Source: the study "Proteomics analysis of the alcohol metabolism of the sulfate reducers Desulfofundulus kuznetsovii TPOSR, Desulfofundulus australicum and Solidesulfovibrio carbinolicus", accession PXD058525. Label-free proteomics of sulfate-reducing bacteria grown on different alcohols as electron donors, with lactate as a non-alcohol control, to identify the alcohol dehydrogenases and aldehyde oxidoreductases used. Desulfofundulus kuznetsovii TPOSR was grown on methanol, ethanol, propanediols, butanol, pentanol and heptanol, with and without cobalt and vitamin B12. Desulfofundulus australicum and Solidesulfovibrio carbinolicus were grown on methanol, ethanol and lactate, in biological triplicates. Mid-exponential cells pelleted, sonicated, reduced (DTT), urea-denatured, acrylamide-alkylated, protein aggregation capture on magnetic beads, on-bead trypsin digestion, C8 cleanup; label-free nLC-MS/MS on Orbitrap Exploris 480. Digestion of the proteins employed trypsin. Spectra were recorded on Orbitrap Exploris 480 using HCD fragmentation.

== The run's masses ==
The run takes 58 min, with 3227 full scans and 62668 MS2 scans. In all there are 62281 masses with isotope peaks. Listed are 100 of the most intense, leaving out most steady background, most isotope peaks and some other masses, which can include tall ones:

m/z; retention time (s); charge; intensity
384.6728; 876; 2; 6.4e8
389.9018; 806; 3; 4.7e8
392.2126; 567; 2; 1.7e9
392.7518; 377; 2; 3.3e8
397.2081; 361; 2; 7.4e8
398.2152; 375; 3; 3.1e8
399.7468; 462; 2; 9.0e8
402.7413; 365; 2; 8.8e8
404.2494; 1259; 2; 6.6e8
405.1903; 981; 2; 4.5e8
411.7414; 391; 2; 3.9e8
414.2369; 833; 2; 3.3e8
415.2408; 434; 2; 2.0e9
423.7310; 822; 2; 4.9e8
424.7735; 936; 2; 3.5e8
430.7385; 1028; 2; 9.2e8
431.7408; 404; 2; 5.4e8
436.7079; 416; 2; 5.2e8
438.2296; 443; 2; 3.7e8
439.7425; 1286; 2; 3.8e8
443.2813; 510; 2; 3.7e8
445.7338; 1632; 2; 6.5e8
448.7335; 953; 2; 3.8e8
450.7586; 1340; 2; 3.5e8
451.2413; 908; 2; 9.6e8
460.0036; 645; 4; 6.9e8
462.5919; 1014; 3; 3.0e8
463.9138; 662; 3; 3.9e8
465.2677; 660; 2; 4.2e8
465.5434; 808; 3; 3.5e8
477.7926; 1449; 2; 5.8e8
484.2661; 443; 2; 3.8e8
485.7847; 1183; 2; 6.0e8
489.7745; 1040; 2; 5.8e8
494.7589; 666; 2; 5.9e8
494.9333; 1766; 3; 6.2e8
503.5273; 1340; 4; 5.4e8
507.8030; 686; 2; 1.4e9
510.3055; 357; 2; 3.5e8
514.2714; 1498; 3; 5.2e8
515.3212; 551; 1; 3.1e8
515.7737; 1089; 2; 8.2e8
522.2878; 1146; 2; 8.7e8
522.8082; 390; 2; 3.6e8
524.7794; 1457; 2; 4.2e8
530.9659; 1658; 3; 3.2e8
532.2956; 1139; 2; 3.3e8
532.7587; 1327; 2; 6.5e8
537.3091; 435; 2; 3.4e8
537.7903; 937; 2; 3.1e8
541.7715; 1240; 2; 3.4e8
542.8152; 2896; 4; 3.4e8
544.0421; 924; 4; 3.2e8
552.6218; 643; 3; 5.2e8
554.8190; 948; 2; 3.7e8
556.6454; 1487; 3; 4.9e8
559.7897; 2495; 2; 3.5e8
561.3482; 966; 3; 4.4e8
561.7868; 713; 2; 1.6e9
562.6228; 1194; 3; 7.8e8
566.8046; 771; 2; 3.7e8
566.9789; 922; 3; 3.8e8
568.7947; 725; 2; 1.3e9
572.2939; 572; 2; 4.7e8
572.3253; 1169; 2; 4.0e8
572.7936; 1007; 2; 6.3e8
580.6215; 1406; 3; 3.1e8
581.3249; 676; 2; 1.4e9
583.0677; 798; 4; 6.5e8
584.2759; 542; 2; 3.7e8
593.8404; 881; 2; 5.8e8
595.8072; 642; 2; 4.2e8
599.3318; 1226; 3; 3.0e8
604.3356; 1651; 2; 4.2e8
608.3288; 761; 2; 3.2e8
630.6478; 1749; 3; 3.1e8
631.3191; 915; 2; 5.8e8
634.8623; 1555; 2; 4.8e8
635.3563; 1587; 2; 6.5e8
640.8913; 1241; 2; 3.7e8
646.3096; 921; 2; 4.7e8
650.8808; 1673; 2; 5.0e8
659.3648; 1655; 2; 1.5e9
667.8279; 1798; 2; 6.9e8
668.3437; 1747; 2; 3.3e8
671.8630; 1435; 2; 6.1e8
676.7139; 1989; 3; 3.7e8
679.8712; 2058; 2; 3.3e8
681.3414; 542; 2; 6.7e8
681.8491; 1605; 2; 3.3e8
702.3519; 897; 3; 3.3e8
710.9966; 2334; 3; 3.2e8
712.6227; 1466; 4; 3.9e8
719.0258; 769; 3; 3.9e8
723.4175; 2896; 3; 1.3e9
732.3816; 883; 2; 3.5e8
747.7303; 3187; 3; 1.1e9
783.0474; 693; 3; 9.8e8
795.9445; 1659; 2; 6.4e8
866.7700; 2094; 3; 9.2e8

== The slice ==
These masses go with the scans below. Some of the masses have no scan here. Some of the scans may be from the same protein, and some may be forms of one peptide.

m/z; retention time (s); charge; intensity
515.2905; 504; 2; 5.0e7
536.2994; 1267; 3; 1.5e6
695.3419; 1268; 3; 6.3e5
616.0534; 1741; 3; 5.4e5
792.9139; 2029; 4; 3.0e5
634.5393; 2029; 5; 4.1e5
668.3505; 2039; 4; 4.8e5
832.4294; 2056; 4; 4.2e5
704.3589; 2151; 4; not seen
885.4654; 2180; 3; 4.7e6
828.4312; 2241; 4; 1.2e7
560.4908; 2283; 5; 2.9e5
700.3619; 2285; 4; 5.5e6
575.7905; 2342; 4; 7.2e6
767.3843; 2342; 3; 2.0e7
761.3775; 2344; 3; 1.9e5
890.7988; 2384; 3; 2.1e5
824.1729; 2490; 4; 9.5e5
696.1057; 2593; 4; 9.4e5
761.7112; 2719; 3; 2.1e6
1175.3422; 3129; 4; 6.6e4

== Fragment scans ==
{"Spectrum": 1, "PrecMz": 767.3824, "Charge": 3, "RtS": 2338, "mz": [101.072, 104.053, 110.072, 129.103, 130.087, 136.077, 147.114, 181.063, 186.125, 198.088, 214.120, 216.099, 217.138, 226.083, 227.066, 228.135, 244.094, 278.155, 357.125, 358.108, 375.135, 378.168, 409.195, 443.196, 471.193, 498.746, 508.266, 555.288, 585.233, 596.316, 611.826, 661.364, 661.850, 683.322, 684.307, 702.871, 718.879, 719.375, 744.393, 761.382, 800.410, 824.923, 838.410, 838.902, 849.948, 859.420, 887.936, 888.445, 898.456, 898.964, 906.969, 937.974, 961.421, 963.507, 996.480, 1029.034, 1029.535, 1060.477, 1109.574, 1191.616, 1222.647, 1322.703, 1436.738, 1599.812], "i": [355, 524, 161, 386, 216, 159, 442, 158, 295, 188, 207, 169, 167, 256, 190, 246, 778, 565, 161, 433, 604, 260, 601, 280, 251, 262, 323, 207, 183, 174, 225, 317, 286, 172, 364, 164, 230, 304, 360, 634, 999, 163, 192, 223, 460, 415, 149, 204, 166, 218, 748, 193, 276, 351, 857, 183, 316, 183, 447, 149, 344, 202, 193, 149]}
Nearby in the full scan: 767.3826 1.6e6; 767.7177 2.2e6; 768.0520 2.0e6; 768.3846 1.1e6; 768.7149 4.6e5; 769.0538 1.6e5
What it could be:
#1 QDMLNVYDVLLHDHVVMMK (0.99)
Interpreted peaks:
101.07  a1
104.05  imm M
110.07  imm H
129.10  y1-H2O
130.09  y1-NH3
136.08  imm Y
147.11  y1
186.13  NV-CO internal
214.12  NV internal
216.10  a2
226.08  b2-H2O
227.07  b2-NH3
228.14  LN internal
244.09  b2
278.16  y2
357.13  b3-H2O
358.11  b3-NH3
375.14  b3
378.17  VYD internal
409.20  y3
471.19  b4-NH3
498.75  y8(2+)
508.27  y4
555.29  y9(2+)
585.23  b5-NH3
611.83  y10(2+)
661.36  y11(2+)
683.32  b6-H2O
684.31  b6-NH3
718.88  y12(2+)
719.38  y12(2+) 13C
744.39  y6
761.38  p-H2O(3+)
800.41  y13(2+)
838.41  b14-H2O(2+)
838.90  b14-NH3(2+)
849.95  y14(2+)
859.42  y7
887.94  b15-H2O(2+)
888.45  b15-H2O(2+) 13C
898.46  y15-NH3(2+)
898.96  y15-NH3(2+) 13C
906.97  y15(2+)
937.97  b16-NH3(2+)
961.42  b8-H2O
963.51  y16(2+)
996.48  y8
1029.03  y17(2+)
1029.54  y17(2+) 13C
1060.48  b9-H2O
1109.57  y9
1222.65  y10
1436.74  y12
1599.81  y13

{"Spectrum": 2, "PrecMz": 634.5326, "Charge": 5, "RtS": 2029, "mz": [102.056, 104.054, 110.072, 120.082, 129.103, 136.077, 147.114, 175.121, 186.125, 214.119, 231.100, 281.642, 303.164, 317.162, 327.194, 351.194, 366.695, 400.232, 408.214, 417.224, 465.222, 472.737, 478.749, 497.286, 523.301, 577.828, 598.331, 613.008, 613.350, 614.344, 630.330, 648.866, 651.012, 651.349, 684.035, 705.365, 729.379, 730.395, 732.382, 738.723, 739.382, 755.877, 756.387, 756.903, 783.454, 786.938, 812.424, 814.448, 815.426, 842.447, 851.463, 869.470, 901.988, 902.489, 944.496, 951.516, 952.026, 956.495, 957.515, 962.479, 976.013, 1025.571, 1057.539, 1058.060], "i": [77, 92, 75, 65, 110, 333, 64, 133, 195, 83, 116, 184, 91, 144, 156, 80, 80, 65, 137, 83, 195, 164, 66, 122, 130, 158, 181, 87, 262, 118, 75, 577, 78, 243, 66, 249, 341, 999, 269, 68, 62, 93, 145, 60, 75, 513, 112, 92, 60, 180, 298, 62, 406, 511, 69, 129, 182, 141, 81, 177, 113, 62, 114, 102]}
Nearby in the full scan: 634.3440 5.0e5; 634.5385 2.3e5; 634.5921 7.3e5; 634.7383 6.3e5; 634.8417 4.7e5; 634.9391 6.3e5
What it could be:
#1 VVRQDMLNVYDVLLHDHVVM(ox)MKDAALK (0.50)
#2 VVRQDMLNVYDVLLHDHVVMM(ox)KDAALK (0.40)
Interpreted peaks, taking the likeliest candidate:
104.05  imm M
110.07  imm H
129.10  y1-H2O
136.08  imm Y
147.11  y1
478.75  b8(2+)
598.33  b5
651.01  y17(3+)
705.37  y18(3+)
729.38  b6
755.88  y13(2+)
812.42  y14(2+)
842.45  b7
956.50  b8
976.01  y17(2+)
1057.54  y18(2+)

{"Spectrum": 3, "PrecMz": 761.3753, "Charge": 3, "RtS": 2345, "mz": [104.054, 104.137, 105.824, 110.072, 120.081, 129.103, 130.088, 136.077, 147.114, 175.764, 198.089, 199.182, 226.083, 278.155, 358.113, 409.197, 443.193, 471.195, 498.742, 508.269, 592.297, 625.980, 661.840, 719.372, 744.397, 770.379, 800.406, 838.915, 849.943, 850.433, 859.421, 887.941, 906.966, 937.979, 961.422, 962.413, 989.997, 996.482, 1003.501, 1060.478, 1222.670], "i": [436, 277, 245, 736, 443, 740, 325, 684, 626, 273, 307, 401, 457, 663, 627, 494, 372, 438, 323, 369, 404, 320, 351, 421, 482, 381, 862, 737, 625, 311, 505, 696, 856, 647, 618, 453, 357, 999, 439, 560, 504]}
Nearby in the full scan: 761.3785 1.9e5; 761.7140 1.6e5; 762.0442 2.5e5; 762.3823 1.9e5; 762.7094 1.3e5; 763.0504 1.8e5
Against scan 1, this peptide measures about 18.02 Da lighter. Shared peaks include that scan's y6, y7, y8, y8(2+), y10, y13(2+), y14(2+) and y15(2+).
What it could be:
#1 QD(-h2o)MLNVYDVLLHDHVVMMK (0.80)
Interpreted peaks:
104.05  imm M
110.07  imm H
129.10  y1-H2O
130.09  y1-NH3
136.08  imm Y
147.11  y1
198.09  a2
226.08  b2
278.16  y2
409.20  y3
498.74  y8(2+)
508.27  y4
744.40  y6
800.41  y13(2+)
849.94  y14(2+)
859.42  y7
887.94  b15(2+)
906.97  y15(2+)
961.42  b8
996.48  y8
1060.48  b9
1222.67  y10

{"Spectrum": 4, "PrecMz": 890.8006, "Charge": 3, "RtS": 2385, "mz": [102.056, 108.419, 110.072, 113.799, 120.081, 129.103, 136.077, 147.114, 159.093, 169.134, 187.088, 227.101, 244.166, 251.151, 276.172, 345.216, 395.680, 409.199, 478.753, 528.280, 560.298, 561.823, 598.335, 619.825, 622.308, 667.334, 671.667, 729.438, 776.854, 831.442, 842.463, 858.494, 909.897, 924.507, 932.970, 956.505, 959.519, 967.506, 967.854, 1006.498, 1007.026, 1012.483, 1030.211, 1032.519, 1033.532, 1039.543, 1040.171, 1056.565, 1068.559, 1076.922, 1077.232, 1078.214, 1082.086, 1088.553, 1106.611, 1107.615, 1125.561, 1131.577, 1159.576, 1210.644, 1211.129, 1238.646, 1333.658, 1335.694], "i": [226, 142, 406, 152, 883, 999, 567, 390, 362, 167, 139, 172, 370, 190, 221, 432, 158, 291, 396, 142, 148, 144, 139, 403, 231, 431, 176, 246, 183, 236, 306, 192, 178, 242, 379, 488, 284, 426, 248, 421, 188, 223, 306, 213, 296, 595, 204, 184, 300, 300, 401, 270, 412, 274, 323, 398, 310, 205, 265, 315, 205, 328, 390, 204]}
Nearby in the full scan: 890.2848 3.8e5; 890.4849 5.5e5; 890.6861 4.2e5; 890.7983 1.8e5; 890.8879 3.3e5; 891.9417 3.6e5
What it could be:
#1 VVRQDMLNVYDVLLHDHVVM(ox)MK (0.50)
#2 VVRQDMLNVYDVLLHDHVVMM(ox)K (0.35)
Interpreted peaks, taking the likeliest candidate:
110.07  imm H
129.10  y1-H2O
136.08  imm Y
147.11  y1
478.75  b8(2+)
598.34  b5
619.83  y10(2+)
667.33  b11(2+)
842.46  b7
956.51  b8
1012.48  y8
1125.56  y9
1238.65  y10
1333.66  b11
1335.69  p(2+)

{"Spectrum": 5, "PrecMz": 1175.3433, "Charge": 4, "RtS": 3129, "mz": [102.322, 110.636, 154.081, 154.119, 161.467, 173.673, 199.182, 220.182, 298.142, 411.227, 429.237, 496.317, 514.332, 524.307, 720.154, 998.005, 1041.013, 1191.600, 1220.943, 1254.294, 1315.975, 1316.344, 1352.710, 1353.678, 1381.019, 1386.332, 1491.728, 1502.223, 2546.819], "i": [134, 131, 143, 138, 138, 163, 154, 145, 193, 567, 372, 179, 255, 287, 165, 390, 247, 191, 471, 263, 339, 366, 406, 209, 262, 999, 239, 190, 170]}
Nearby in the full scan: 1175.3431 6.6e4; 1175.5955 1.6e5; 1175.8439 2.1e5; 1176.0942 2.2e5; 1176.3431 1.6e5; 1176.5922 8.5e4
What it could be: no reliable match

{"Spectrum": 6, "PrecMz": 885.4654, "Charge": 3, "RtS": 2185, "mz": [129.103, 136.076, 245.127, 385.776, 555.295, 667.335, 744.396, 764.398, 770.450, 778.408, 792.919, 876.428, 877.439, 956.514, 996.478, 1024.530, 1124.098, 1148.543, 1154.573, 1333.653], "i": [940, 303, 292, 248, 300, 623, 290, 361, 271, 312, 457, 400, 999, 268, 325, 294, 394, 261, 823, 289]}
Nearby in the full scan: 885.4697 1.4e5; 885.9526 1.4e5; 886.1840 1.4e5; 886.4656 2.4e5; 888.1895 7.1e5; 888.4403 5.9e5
Against scan 1, the neutral mass is about 354.25 Da heavier. Shared peaks include that scan's y6, y8 and y9(2+).
What it could be:
#1 VVRQDMLNVYDVLLHDHVVMMK (0.60)
Interpreted peaks:
129.10  y1-H2O
136.08  imm Y
555.30  y9(2+)
667.34  b11(2+)
744.40  y6
764.40  b13-H2O(2+)
956.51  b8
996.48  y8
1024.53  b17(2+)
1333.65  b11

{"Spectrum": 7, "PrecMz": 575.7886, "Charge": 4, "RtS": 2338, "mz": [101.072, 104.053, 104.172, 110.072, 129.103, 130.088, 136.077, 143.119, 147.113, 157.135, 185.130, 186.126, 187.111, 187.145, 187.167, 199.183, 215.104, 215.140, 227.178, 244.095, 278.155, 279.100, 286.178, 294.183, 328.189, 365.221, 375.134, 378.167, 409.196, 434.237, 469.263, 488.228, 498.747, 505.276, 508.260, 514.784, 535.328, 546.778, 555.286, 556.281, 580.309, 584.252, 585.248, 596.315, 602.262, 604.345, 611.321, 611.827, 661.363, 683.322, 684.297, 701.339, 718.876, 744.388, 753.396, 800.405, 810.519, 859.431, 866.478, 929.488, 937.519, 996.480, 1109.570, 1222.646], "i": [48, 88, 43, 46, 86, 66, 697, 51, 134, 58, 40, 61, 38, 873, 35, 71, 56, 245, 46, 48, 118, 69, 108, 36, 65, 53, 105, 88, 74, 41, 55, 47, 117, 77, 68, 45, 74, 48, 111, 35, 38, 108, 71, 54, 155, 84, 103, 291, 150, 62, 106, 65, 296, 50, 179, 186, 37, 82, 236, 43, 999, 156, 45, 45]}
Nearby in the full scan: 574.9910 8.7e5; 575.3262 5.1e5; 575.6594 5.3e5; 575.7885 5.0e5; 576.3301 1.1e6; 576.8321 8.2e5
The same neutral mass as scan 1, in a different charge state and at about the same time. Shared peaks include scan 1's y8(2+), y9, y9(2+), y10, y10(2+), y11(2+), y12(2+) and y13(2+).
What it could be:
#1 QDMLNVYDVLLHDHVVMMK (0.99)
Interpreted peaks:
101.07  a1
104.05  imm M
110.07  imm H
129.10  y1-H2O
130.09  y1-NH3
136.08  imm Y
147.11  y1
199.18  LL-CO internal
215.10  DV internal
227.18  LL internal
244.10  b2
278.16  y2
279.10  YD internal
328.19  DVL internal
375.13  b3
378.17  VYD internal
409.20  y3
498.75  y8(2+)
508.26  y4
546.78  y9-NH3(2+)
555.29  y9(2+)
584.25  b5-H2O
602.26  b5
611.83  y10(2+)
661.36  y11(2+)
683.32  b6-H2O
684.30  b6-NH3
701.34  b6
718.88  y12(2+)
744.39  y6
800.41  y13(2+)
859.43  y7
996.48  y8
1109.57  y9
1222.65  y10

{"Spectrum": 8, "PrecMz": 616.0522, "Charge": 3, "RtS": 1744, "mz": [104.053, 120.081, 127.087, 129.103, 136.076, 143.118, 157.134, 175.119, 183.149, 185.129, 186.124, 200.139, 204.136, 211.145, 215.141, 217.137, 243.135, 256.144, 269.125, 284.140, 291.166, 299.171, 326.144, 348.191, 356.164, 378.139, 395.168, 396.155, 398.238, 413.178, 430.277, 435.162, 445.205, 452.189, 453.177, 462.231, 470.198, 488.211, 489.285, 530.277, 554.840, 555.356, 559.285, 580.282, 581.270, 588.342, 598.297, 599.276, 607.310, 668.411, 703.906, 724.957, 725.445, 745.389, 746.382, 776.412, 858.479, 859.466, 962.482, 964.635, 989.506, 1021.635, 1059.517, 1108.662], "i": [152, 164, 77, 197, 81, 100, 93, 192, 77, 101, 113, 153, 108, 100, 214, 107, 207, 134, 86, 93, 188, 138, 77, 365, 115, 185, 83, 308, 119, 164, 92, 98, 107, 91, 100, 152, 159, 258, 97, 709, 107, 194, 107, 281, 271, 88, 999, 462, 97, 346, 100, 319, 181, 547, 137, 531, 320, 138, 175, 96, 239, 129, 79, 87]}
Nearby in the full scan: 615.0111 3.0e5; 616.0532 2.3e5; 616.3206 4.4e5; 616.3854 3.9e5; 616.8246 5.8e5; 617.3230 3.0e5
What it could be:
#1 LANVIGGLSGPAIKPVALR (0.99)
Interpreted peaks:
157.13  a2
175.12  y1
185.13  b2
299.17  b3
398.24  b4
554.84  y11(2+)
555.36  y5
668.41  y14(2+)
724.96  y15(2+)
964.64  y9
1021.64  y10
1108.66  y11

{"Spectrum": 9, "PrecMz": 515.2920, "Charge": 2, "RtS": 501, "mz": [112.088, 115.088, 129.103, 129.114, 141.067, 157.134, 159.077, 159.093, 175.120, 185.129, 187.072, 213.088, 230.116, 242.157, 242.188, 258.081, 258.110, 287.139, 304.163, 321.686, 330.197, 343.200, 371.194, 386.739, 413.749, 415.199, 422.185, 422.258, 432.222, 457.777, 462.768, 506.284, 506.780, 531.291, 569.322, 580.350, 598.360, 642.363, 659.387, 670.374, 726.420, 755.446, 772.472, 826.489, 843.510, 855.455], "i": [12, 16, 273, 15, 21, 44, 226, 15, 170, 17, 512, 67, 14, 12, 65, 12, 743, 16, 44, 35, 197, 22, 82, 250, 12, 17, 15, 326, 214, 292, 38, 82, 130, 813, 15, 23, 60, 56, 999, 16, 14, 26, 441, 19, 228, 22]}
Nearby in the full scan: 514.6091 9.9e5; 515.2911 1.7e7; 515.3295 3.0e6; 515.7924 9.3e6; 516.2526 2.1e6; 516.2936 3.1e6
What it could be:
#1 DAALKVQER (0.99)
Interpreted peaks:
112.09  imm R-NH3
129.11  imm R
157.13  AL-CO internal
159.08  a2
175.12  y1
185.13  AL internal
187.07  b2
230.12  a3
242.19  LK internal
258.11  b3
287.14  y2-NH3
304.16  y2
321.69  y5-NH3(2+)
330.20  y5(2+)
343.20  a4
371.19  b4
386.74  y6(2+)
413.75  y7-NH3(2+)
415.20  y3-NH3
422.26  y7(2+)
432.22  y3
457.78  y8(2+)
506.28  p-H2O(2+)
506.78  p-NH3(2+)
531.29  y4
580.35  b6-H2O
598.36  b6
642.36  y5-NH3
659.39  y5
726.42  b7
755.45  y6-NH3
772.47  y6
826.49  y7-NH3
843.51  y7
855.46  b8

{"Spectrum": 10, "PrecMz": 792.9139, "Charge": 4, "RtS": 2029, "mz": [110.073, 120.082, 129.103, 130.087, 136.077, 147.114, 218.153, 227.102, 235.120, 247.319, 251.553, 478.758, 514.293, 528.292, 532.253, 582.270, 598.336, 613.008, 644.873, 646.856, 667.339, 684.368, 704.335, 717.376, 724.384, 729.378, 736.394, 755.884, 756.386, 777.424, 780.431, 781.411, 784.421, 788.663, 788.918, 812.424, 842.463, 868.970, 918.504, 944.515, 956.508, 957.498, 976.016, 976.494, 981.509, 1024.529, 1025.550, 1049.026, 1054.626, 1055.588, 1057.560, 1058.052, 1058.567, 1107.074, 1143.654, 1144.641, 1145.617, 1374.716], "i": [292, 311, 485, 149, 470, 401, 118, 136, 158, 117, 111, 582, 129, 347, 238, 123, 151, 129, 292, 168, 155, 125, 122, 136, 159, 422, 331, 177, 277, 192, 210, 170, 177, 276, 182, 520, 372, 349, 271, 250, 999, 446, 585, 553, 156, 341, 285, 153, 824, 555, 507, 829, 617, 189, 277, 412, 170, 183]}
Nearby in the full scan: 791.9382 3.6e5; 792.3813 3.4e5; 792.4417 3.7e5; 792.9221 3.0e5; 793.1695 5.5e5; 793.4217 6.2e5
What it could be:
#1 VVRQDMLNVYDVLLHDHVVM(ox)MKDAALK (0.50)
#2 VVRQDMLNVYDVLLHDHVVMM(ox)KDAALK (0.40)
Interpreted peaks, taking the likeliest candidate:
110.07  imm H
129.10  y1-H2O
130.09  y1-NH3
136.08  imm Y
147.11  y1
478.76  b8(2+)
528.29  b9(2+)
598.34  b5
667.34  b11(2+)
729.38  b6
755.88  y13(2+)
756.39  y13(2+) 13C
780.43  y14-CH4SO(2+)
788.66  p-NH3(4+)
788.92  p-NH3(4+) 13C
812.42  y14(2+)
842.46  b7
868.97  y15(2+)
918.50  y16(2+)
956.51  b8
976.02  y17(2+)
1024.53  b17(2+)
1025.55  y18-CH4SO(2+)
1049.03  y18-NH3(2+)
1055.59  b9
1057.56  y18(2+)
1107.07  y19(2+)

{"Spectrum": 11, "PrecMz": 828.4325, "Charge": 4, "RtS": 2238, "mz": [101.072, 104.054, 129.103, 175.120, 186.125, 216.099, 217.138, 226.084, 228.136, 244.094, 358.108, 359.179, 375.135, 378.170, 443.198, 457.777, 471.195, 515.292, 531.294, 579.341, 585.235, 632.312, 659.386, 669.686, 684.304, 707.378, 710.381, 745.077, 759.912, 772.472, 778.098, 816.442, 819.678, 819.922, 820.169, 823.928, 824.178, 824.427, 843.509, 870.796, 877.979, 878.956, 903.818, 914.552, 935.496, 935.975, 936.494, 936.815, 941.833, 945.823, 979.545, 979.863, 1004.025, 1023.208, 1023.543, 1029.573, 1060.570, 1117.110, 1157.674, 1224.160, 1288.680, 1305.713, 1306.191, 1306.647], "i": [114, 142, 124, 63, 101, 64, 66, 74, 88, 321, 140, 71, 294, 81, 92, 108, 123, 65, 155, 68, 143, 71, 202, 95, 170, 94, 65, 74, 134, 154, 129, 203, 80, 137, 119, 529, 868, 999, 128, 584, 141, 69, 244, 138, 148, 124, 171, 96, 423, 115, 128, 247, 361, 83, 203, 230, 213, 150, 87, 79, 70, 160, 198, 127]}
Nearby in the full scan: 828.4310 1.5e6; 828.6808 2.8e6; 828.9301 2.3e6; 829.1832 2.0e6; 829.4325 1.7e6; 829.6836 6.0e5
Against scan 1, the neutral mass is about 1010.58 Da heavier. Recurring here: scan 1's b2 and b3. Shifted by that mass, divided by the ion's charge: scan 1's y1 to 1157.67 (y10 here), y8(2+) to 1004.03 (y17(2+) here), y9(2+) to 1060.57 (y18(2+) here), y10(2+) to 1117.11 (y19(2+) here), y12(2+) to 1224.16 (y21(2+) here).
What it could be:
#1 QDMLNVYDVLLHDHVVMMKDAALKVQER (0.99)
Interpreted peaks:
101.07  a1
104.05  imm M
175.12  y1
216.10  a2
226.08  b2-H2O
228.14  LN internal
244.09  b2
358.11  b3-NH3
359.18  MLN internal
375.14  b3
378.17  VYD internal
457.78  y8(2+)
471.20  b4-NH3
515.29  y9(2+)
531.29  y4
579.34  y10(2+)
585.24  b5-NH3
659.39  y5
669.69  y17(3+)
684.30  b6-NH3
707.38  y18(3+)
710.38  y12(2+)
745.08  y19(3+)
759.91  y13(2+)
772.47  y6
778.10  y20(3+)
816.44  y21(3+)
823.93  p-H2O(4+)
824.18  p-NH3(4+)
824.43  p-NH3(4+) 13C
843.51  y7
870.80  y22(3+)
877.98  y15(2+)
903.82  y23(3+)
914.55  y8
935.50  y16(2+)
941.83  y24(3+)
1004.03  y17(2+)
1023.21  y26(3+)
1023.54  y26(3+) 13C
1029.57  y9
1060.57  y18(2+)
1117.11  y19(2+)
1157.67  y10
1224.16  y21(2+)

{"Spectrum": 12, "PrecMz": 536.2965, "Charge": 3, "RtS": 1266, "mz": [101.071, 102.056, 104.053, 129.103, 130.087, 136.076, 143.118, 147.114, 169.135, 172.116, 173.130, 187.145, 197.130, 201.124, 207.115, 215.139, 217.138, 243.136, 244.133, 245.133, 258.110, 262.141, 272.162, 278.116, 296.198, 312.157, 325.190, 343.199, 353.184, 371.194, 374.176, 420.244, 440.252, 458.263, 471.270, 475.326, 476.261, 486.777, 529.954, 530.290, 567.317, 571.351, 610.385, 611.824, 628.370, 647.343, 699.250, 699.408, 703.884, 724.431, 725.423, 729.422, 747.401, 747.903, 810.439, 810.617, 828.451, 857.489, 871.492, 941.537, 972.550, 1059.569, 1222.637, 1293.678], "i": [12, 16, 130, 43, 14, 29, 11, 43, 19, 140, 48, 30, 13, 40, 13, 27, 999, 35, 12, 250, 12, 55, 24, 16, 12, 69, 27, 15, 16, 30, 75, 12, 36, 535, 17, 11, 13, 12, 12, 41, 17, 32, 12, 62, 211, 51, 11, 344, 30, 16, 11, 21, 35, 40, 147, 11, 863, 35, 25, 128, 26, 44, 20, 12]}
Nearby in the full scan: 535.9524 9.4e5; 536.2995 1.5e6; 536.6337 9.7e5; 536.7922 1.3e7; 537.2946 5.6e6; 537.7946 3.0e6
What it could be:
#1 IAASMAFKKGQQQAK (0.30)
Interpreted peaks:
101.07  imm Q
104.05  imm M
129.10  y1-H2O
130.09  y1-NH3
147.11  y1
201.12  y2-NH3
325.19  b4-H2O
343.20  b4
530.29  p-H2O(3+)
567.32  b11(2+)
747.40  y14(2+)
747.90  y14(2+) 13C
Another precursor seems to contribute: MIEAGLPVDK (2+), giving b2 245.13, y2 262.14, b3 374.18, y4 458.26, y5 571.35, y6 628.37, y7 699.41, y8 828.45, y9 941.54

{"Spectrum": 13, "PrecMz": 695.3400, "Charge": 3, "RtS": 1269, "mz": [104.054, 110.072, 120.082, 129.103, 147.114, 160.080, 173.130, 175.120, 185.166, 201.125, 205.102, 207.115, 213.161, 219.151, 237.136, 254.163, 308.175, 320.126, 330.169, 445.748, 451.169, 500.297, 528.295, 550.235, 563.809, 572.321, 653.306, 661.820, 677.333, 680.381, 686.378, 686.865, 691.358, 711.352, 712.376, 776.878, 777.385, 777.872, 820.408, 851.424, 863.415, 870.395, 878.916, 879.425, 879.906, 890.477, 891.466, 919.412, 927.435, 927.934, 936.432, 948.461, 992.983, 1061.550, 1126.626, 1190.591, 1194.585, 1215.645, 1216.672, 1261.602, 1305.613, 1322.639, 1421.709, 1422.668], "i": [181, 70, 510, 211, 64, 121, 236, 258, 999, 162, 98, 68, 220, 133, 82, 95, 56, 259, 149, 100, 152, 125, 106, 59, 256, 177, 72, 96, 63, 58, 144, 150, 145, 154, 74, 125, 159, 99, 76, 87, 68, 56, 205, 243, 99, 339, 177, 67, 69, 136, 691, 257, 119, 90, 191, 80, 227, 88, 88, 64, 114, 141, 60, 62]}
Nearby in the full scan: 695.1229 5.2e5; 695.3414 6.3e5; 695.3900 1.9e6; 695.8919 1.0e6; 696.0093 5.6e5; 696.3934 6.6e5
What it could be: unassigned

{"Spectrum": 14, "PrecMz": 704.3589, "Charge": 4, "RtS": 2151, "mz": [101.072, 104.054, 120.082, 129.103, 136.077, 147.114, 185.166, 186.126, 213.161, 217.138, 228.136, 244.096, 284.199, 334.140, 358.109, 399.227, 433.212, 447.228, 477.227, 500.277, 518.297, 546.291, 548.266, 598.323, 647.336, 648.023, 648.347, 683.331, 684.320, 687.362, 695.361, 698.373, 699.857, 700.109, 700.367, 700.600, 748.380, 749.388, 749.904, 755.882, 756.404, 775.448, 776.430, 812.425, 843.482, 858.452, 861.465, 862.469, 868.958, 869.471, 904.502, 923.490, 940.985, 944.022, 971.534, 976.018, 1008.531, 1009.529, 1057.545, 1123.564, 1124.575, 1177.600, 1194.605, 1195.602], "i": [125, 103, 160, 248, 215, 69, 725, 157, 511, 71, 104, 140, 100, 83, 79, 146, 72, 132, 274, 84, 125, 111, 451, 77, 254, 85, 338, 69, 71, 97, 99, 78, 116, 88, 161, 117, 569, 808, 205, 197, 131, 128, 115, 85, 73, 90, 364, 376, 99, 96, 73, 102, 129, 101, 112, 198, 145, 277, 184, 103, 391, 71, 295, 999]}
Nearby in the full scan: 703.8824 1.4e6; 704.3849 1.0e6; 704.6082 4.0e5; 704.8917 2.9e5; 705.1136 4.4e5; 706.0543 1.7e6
Relative to scan 11, the neutral mass is about 496.29 Da lighter. Shared peaks include scan 11's b2. Shifted by that mass, divided by the ion's charge: that scan's y16(2+) to 687.36 (y12(2+) here), y17(2+) to 755.88 (y13(2+) here), y18(2+) to 812.43 (y14(2+) here), y19(2+) to 868.96 (y15(2+) here), y21(2+) to 976.02 (y17(2+) here).
What it could be:
#1 QDMLNVYDVLLHDHVVM(ox)MKDAALK (0.70)
#2 QDMLNVYDVLLHDHVVMM(ox)KDAALK (0.15)
Interpreted peaks, taking the likeliest candidate:
101.07  a1
104.05  imm M
129.10  y1-H2O
136.08  imm Y
147.11  y1
244.10  b2
358.11  b3-NH3
500.28  y5-NH3
683.33  b6-H2O
687.36  y12(2+)
699.86  p-H2O(4+)
700.11  p-NH3(4+)
755.88  y13(2+)
776.43  y7
812.43  y14(2+)
868.96  y15(2+)
923.49  y8
944.02  y17-CH4SO(2+)
976.02  y17(2+)
1057.55  y18(2+)

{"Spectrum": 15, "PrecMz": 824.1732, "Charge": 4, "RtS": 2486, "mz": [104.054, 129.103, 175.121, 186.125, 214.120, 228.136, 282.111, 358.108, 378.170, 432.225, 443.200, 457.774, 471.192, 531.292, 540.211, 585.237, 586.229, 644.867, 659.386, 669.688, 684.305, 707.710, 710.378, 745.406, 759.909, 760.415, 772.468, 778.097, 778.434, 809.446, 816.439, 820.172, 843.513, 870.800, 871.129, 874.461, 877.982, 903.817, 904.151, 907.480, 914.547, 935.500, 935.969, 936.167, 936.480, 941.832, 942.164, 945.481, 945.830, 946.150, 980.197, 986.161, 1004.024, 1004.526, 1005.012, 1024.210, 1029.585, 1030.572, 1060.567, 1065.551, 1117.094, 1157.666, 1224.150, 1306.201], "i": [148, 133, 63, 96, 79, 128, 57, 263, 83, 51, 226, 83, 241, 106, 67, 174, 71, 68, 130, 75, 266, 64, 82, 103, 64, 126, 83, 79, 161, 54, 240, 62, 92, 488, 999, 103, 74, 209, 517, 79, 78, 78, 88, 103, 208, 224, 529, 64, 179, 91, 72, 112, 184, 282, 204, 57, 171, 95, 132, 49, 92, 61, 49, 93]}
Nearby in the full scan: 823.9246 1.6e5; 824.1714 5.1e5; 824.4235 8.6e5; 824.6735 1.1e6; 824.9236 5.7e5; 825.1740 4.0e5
Relative to scan 11, this peptide measures about 17.04 Da lighter. Shared peaks include that scan's y18(2+), y19(2+), y20(3+), y21(2+), y21(3+), y22(3+), y23(3+) and y24(3+). Shifted by that mass: scan 11's b3 to 358.11.
What it could be:
#1 (pyro)-QDMLNVYDVLLHDHVVMMKDAALKVQER (0.99)
Interpreted peaks:
104.05  imm M
175.12  y1
186.13  NV-CO internal
214.12  NV internal
228.14  LN internal
358.11  b3
378.17  VYD internal
432.23  y3
443.20  a4
457.77  y8(2+)
471.19  b4
531.29  y4
585.24  b5
644.87  y11(2+)
659.39  y5
669.69  y17(3+)
684.31  b6
710.38  y12(2+)
759.91  y13(2+)
772.47  y6
778.10  y20(3+)
778.43  y20(3+) 13C
809.45  y14(2+)
816.44  y21(3+)
843.51  y7
870.80  y22(3+)
871.13  y22(3+) 13C
877.98  y15(2+)
903.82  y23(3+)
904.15  y23(3+) 13C
914.55  y8
935.50  y16(2+)
941.83  y24(3+)
942.16  y24(3+) 13C
1004.02  y17(2+)
1004.53  y17(2+) 13C
1029.59  y9
1060.57  y18(2+)
1117.09  y19(2+)
1157.67  y10
1224.15  y21(2+)

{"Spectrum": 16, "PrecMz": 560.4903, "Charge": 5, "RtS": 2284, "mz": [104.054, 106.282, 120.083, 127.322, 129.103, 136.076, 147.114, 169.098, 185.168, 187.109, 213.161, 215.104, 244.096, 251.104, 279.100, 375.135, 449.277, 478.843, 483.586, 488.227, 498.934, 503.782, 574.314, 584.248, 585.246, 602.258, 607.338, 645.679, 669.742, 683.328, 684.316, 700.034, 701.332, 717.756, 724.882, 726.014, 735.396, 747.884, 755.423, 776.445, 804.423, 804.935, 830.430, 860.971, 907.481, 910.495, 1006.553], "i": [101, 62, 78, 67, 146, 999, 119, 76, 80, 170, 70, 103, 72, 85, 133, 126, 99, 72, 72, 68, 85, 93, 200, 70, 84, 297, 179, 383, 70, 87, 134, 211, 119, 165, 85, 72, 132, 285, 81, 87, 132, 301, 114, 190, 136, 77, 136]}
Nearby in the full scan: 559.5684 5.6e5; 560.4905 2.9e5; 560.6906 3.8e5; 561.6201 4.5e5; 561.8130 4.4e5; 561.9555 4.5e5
Against scan 1, the neutral mass is about 498.29 Da heavier. Recurring here: that scan's b2, b3 and y1. Shifted by that mass, divided by the ion's charge: that scan's y2 to 776.45 (y7 here), y3 to 907.48 (y8 here), y4 to 1006.55 (y9 here), y8(2+) to 747.88 (y13(2+) here), y9(2+) to 804.42 (y14(2+) here).
What it could be:
#1 QDMLNVYDVLLHDHVVMMKDAALK (0.99)
Interpreted peaks:
104.05  imm M
129.10  y1-H2O
136.08  imm Y
147.11  y1
187.11  DV-CO internal
213.16  VL internal
215.10  DV internal
244.10  b2
251.10  YD-CO internal
279.10  YD internal
375.14  b3
503.78  y9(2+)
574.31  y15(3+)
584.25  b5-H2O
602.26  b5
607.34  y16(3+)
645.68  y17(3+)
683.33  b6-H2O
700.03  y18(3+)
701.33  b6
747.88  y13(2+)
776.45  y7
804.42  y14(2+)
860.97  y15(2+)
907.48  y8
910.50  y16(2+)
1006.55  y9

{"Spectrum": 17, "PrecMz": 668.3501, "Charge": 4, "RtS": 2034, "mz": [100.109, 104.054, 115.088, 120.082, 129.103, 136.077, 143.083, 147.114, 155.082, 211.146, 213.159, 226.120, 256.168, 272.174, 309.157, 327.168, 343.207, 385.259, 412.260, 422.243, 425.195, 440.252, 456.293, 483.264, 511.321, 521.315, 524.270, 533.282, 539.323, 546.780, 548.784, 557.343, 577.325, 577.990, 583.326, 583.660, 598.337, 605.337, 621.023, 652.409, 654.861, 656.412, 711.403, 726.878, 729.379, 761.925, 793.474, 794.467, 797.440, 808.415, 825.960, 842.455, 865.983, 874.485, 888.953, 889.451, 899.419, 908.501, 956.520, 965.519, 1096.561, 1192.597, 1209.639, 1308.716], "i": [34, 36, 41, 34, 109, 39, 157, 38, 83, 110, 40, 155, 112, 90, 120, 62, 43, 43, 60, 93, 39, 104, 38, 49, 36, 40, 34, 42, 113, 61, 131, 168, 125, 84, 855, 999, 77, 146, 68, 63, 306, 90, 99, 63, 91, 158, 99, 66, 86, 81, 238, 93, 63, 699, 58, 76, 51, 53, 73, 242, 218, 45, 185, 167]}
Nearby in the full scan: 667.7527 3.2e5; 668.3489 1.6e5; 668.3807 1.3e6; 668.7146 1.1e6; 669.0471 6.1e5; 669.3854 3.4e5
What it could be:
#1 VVRQDMLNVYDVLLHDHVVM(ox)MK (0.45)
#2 VVRQDMLNVYDVLLHDHVVMM(ox)K (0.45)
Interpreted peaks, taking the likeliest candidate:
104.05  imm M
129.10  y1-H2O
136.08  imm Y
147.11  y1
425.20  y3
524.27  y4
598.34  b5
726.88  y12(2+)
729.38  b6
808.42  y13(2+)
842.46  b7
956.52  b8
Another precursor seems to contribute: AALPGATIVLMGDHVTALPR (3+), giving b2 143.08, b3 256.17, y2 272.17, y3 385.26, y5 557.34, y6 656.41, y7 793.47, y8 908.50, y12 1308.72

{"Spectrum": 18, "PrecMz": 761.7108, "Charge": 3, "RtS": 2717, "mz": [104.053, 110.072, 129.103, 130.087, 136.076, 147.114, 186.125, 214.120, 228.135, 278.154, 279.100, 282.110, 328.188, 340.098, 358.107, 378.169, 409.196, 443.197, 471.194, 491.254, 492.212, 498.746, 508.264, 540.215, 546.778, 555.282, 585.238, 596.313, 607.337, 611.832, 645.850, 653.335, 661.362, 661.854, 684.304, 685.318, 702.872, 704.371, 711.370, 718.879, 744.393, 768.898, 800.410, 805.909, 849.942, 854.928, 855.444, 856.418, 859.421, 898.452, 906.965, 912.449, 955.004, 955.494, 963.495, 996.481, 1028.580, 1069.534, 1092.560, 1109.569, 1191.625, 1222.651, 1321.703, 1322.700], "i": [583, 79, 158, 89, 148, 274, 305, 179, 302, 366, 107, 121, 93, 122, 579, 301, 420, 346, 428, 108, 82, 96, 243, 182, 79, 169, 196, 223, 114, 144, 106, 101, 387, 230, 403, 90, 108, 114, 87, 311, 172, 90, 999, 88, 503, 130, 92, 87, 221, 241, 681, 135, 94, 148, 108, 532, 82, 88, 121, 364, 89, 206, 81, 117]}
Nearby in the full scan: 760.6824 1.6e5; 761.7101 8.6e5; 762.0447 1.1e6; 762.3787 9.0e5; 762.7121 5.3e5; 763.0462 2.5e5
Compared with scan 7, this peptide measures about 17.01 Da lighter. The peaks in common include scan 7's y8(2+), y9, y9(2+), y10, y10(2+), y11(2+), y12(2+) and y13(2+). Shifted by that mass: that scan's b5 to 585.24.
What it could be:
#1 (pyro)-QDMLNVYDVLLHDHVVMMK (0.99)
Interpreted peaks:
104.05  imm M
110.07  imm H
129.10  y1-H2O
130.09  y1-NH3
136.08  imm Y
147.11  y1
186.13  NV-CO internal
214.12  NV internal
228.14  LN internal
278.15  y2
279.10  YD internal
328.19  DVL internal
340.10  b3-H2O
358.11  b3
378.17  VYD internal
409.20  y3
443.20  a4
471.19  b4
491.25  YDVL internal
492.21  NVYD internal
498.75  y8(2+)
508.26  y4
546.78  y9-NH3(2+)
555.28  y9(2+)
585.24  b5
607.34  y5
611.83  y10(2+)
661.36  y11(2+)
684.30  b6
718.88  y12(2+)
744.39  y6
800.41  y13(2+)
849.94  y14(2+)
859.42  y7
898.45  y15-NH3(2+)
906.97  y15(2+)
955.00  y16-NH3(2+)
996.48  y8
1109.57  y9
1222.65  y10

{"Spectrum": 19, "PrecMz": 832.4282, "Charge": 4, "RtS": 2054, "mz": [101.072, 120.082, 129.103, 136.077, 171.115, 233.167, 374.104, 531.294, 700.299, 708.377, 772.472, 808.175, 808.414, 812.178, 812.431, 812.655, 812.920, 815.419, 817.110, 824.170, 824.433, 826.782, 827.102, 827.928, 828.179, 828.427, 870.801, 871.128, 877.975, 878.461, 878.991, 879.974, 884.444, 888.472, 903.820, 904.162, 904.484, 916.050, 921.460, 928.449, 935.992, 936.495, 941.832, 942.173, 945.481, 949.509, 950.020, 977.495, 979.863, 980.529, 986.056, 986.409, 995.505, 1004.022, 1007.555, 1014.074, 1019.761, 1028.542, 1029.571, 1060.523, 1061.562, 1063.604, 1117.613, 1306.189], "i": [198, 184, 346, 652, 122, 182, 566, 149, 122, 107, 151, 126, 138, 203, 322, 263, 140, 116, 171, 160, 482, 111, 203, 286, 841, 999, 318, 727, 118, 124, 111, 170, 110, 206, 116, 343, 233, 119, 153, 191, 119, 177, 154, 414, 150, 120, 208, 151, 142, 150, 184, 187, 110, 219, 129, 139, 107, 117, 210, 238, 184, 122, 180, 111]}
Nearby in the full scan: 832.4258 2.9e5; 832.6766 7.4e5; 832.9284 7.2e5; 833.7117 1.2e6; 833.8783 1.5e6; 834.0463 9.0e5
Relative to scan 11, this peptide measures about 15.98 Da heavier. The peaks in common include scan 11's y4, y6, y9, y15(2+), y17(2+), y22(3+), y23(3+) and y24(3+). Moved by the same mass, divided by the ion's charge: that scan's y26(3+) to 1028.54.
What it could be:
#1 QDM(ox)LNVYDVLLHDHVVMMKDAALKVQER (0.90)
Interpreted peaks:
101.07  a1
136.08  imm Y
374.10  b3-NH3
531.29  y4
700.30  b6-NH3
772.47  y6
827.93  p-H2O(4+)
828.18  p-NH3(4+)
828.43  p-NH3(4+) 13C
870.80  y22(3+)
871.13  y22(3+) 13C
877.98  y15(2+)
903.82  y23(3+)
904.16  y23(3+) 13C
941.83  y24(3+)
942.17  y24(3+) 13C
945.48  b16-H2O(2+)
995.51  y17-NH3(2+)
1004.02  y17(2+)
1028.54  y26(3+)
1029.57  y9

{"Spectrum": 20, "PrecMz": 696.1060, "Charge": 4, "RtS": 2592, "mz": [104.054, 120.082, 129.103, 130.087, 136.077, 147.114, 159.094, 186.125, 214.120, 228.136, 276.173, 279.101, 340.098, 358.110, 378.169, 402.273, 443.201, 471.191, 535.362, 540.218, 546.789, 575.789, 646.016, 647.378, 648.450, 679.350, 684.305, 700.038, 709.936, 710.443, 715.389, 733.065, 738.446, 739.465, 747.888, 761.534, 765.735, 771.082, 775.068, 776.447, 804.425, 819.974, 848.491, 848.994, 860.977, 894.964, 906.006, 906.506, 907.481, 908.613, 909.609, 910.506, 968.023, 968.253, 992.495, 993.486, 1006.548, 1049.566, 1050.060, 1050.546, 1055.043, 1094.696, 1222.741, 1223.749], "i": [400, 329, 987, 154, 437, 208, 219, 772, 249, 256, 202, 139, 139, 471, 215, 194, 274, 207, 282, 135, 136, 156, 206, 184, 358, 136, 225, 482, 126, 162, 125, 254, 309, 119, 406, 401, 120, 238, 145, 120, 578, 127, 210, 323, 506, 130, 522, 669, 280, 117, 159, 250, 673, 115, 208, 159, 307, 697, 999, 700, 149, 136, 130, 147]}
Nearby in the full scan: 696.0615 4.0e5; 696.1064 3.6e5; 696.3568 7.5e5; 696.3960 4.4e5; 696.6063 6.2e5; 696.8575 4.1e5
Compared with scan 16, the neutral mass is about 17.02 Da lighter. The peaks in common include that scan's y7, y8, y9, y13(2+), y14(2+), y15(2+), y16(2+) and y18(3+). Moved by the same mass: that scan's b3 to 358.11, b6 to 684.31.
What it could be:
#1 (pyro)-QDMLNVYDVLLHDHVVMMKDAALK (0.99)
Interpreted peaks:
104.05  imm M
129.10  y1-H2O
130.09  y1-NH3
136.08  imm Y
147.11  y1
340.10  b3-H2O
358.11  b3
378.17  VYD internal
402.27  y4
443.20  a4
471.19  b4
679.35  y12(2+)
684.31  b6
700.04  y18(3+)
733.07  y19(3+)
747.89  y13(2+)
771.08  y20(3+)
776.45  y7
804.43  y14(2+)
860.98  y15(2+)
907.48  y8
910.51  y16(2+)
968.02  y17(2+)
1006.55  y9
1049.57  y18(2+)
1050.06  y18(2+) 13C

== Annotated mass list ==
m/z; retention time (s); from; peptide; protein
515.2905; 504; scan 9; DAALKVQER; rplD
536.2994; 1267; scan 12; IAASMAFKKGQQQAK (only a guess); -
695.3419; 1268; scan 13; unassigned; -
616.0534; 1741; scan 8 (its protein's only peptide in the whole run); LANVIGGLSGPAIKPVALR; pyrD (rests on one peptide)
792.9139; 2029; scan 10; VVRQDMLNVYDVLLHDHVVM(ox)MKDAALK (site uncertain); rplD
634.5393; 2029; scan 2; VVRQDMLNVYDVLLHDHVVM(ox)MKDAALK (site uncertain); rplD
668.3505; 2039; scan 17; VVRQDMLNVYDVLLHDHVVM(ox)MK (site uncertain); rplD
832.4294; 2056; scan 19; QDM(ox)LNVYDVLLHDHVVMMKDAALKVQER; rplD
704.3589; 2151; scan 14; QDMLNVYDVLLHDHVVM(ox)MKDAALK (site uncertain); rplD
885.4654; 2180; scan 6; VVRQDMLNVYDVLLHDHVVMMK (uncertain); rplD, if the peptide is right
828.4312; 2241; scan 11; QDMLNVYDVLLHDHVVMMKDAALKVQER; rplD
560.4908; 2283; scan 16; QDMLNVYDVLLHDHVVMMKDAALK; rplD
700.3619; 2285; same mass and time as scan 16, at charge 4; QDMLNVYDVLLHDHVVMMKDAALK; rplD
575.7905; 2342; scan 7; QDMLNVYDVLLHDHVVMMK; rplD
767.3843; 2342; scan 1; QDMLNVYDVLLHDHVVMMK; rplD
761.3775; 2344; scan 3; QD(-h2o)MLNVYDVLLHDHVVMMK (uncertain); rplD, if the peptide is right
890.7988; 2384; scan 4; VVRQDMLNVYDVLLHDHVVM(ox)MK (site uncertain); rplD
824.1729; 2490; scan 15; (pyro)-QDMLNVYDVLLHDHVVMMKDAALKVQER; rplD
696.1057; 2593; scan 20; (pyro)-QDMLNVYDVLLHDHVVMMKDAALK; rplD
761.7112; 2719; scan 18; (pyro)-QDMLNVYDVLLHDHVVMMK; rplD
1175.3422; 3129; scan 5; unassigned; -

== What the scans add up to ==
- Scans 1, 2, 4, 7, 9, 10, 11, 14, 15, 16, 17, 18, 19 and 20: 6 peptides of Large ribosomal subunit protein uL4 (rplD, A0A4V0YR38, Solidesulfovibrio carbinolicus). These scans cover residues 174-204 of its 210 residues. Scans 3 and 6 may belong here too.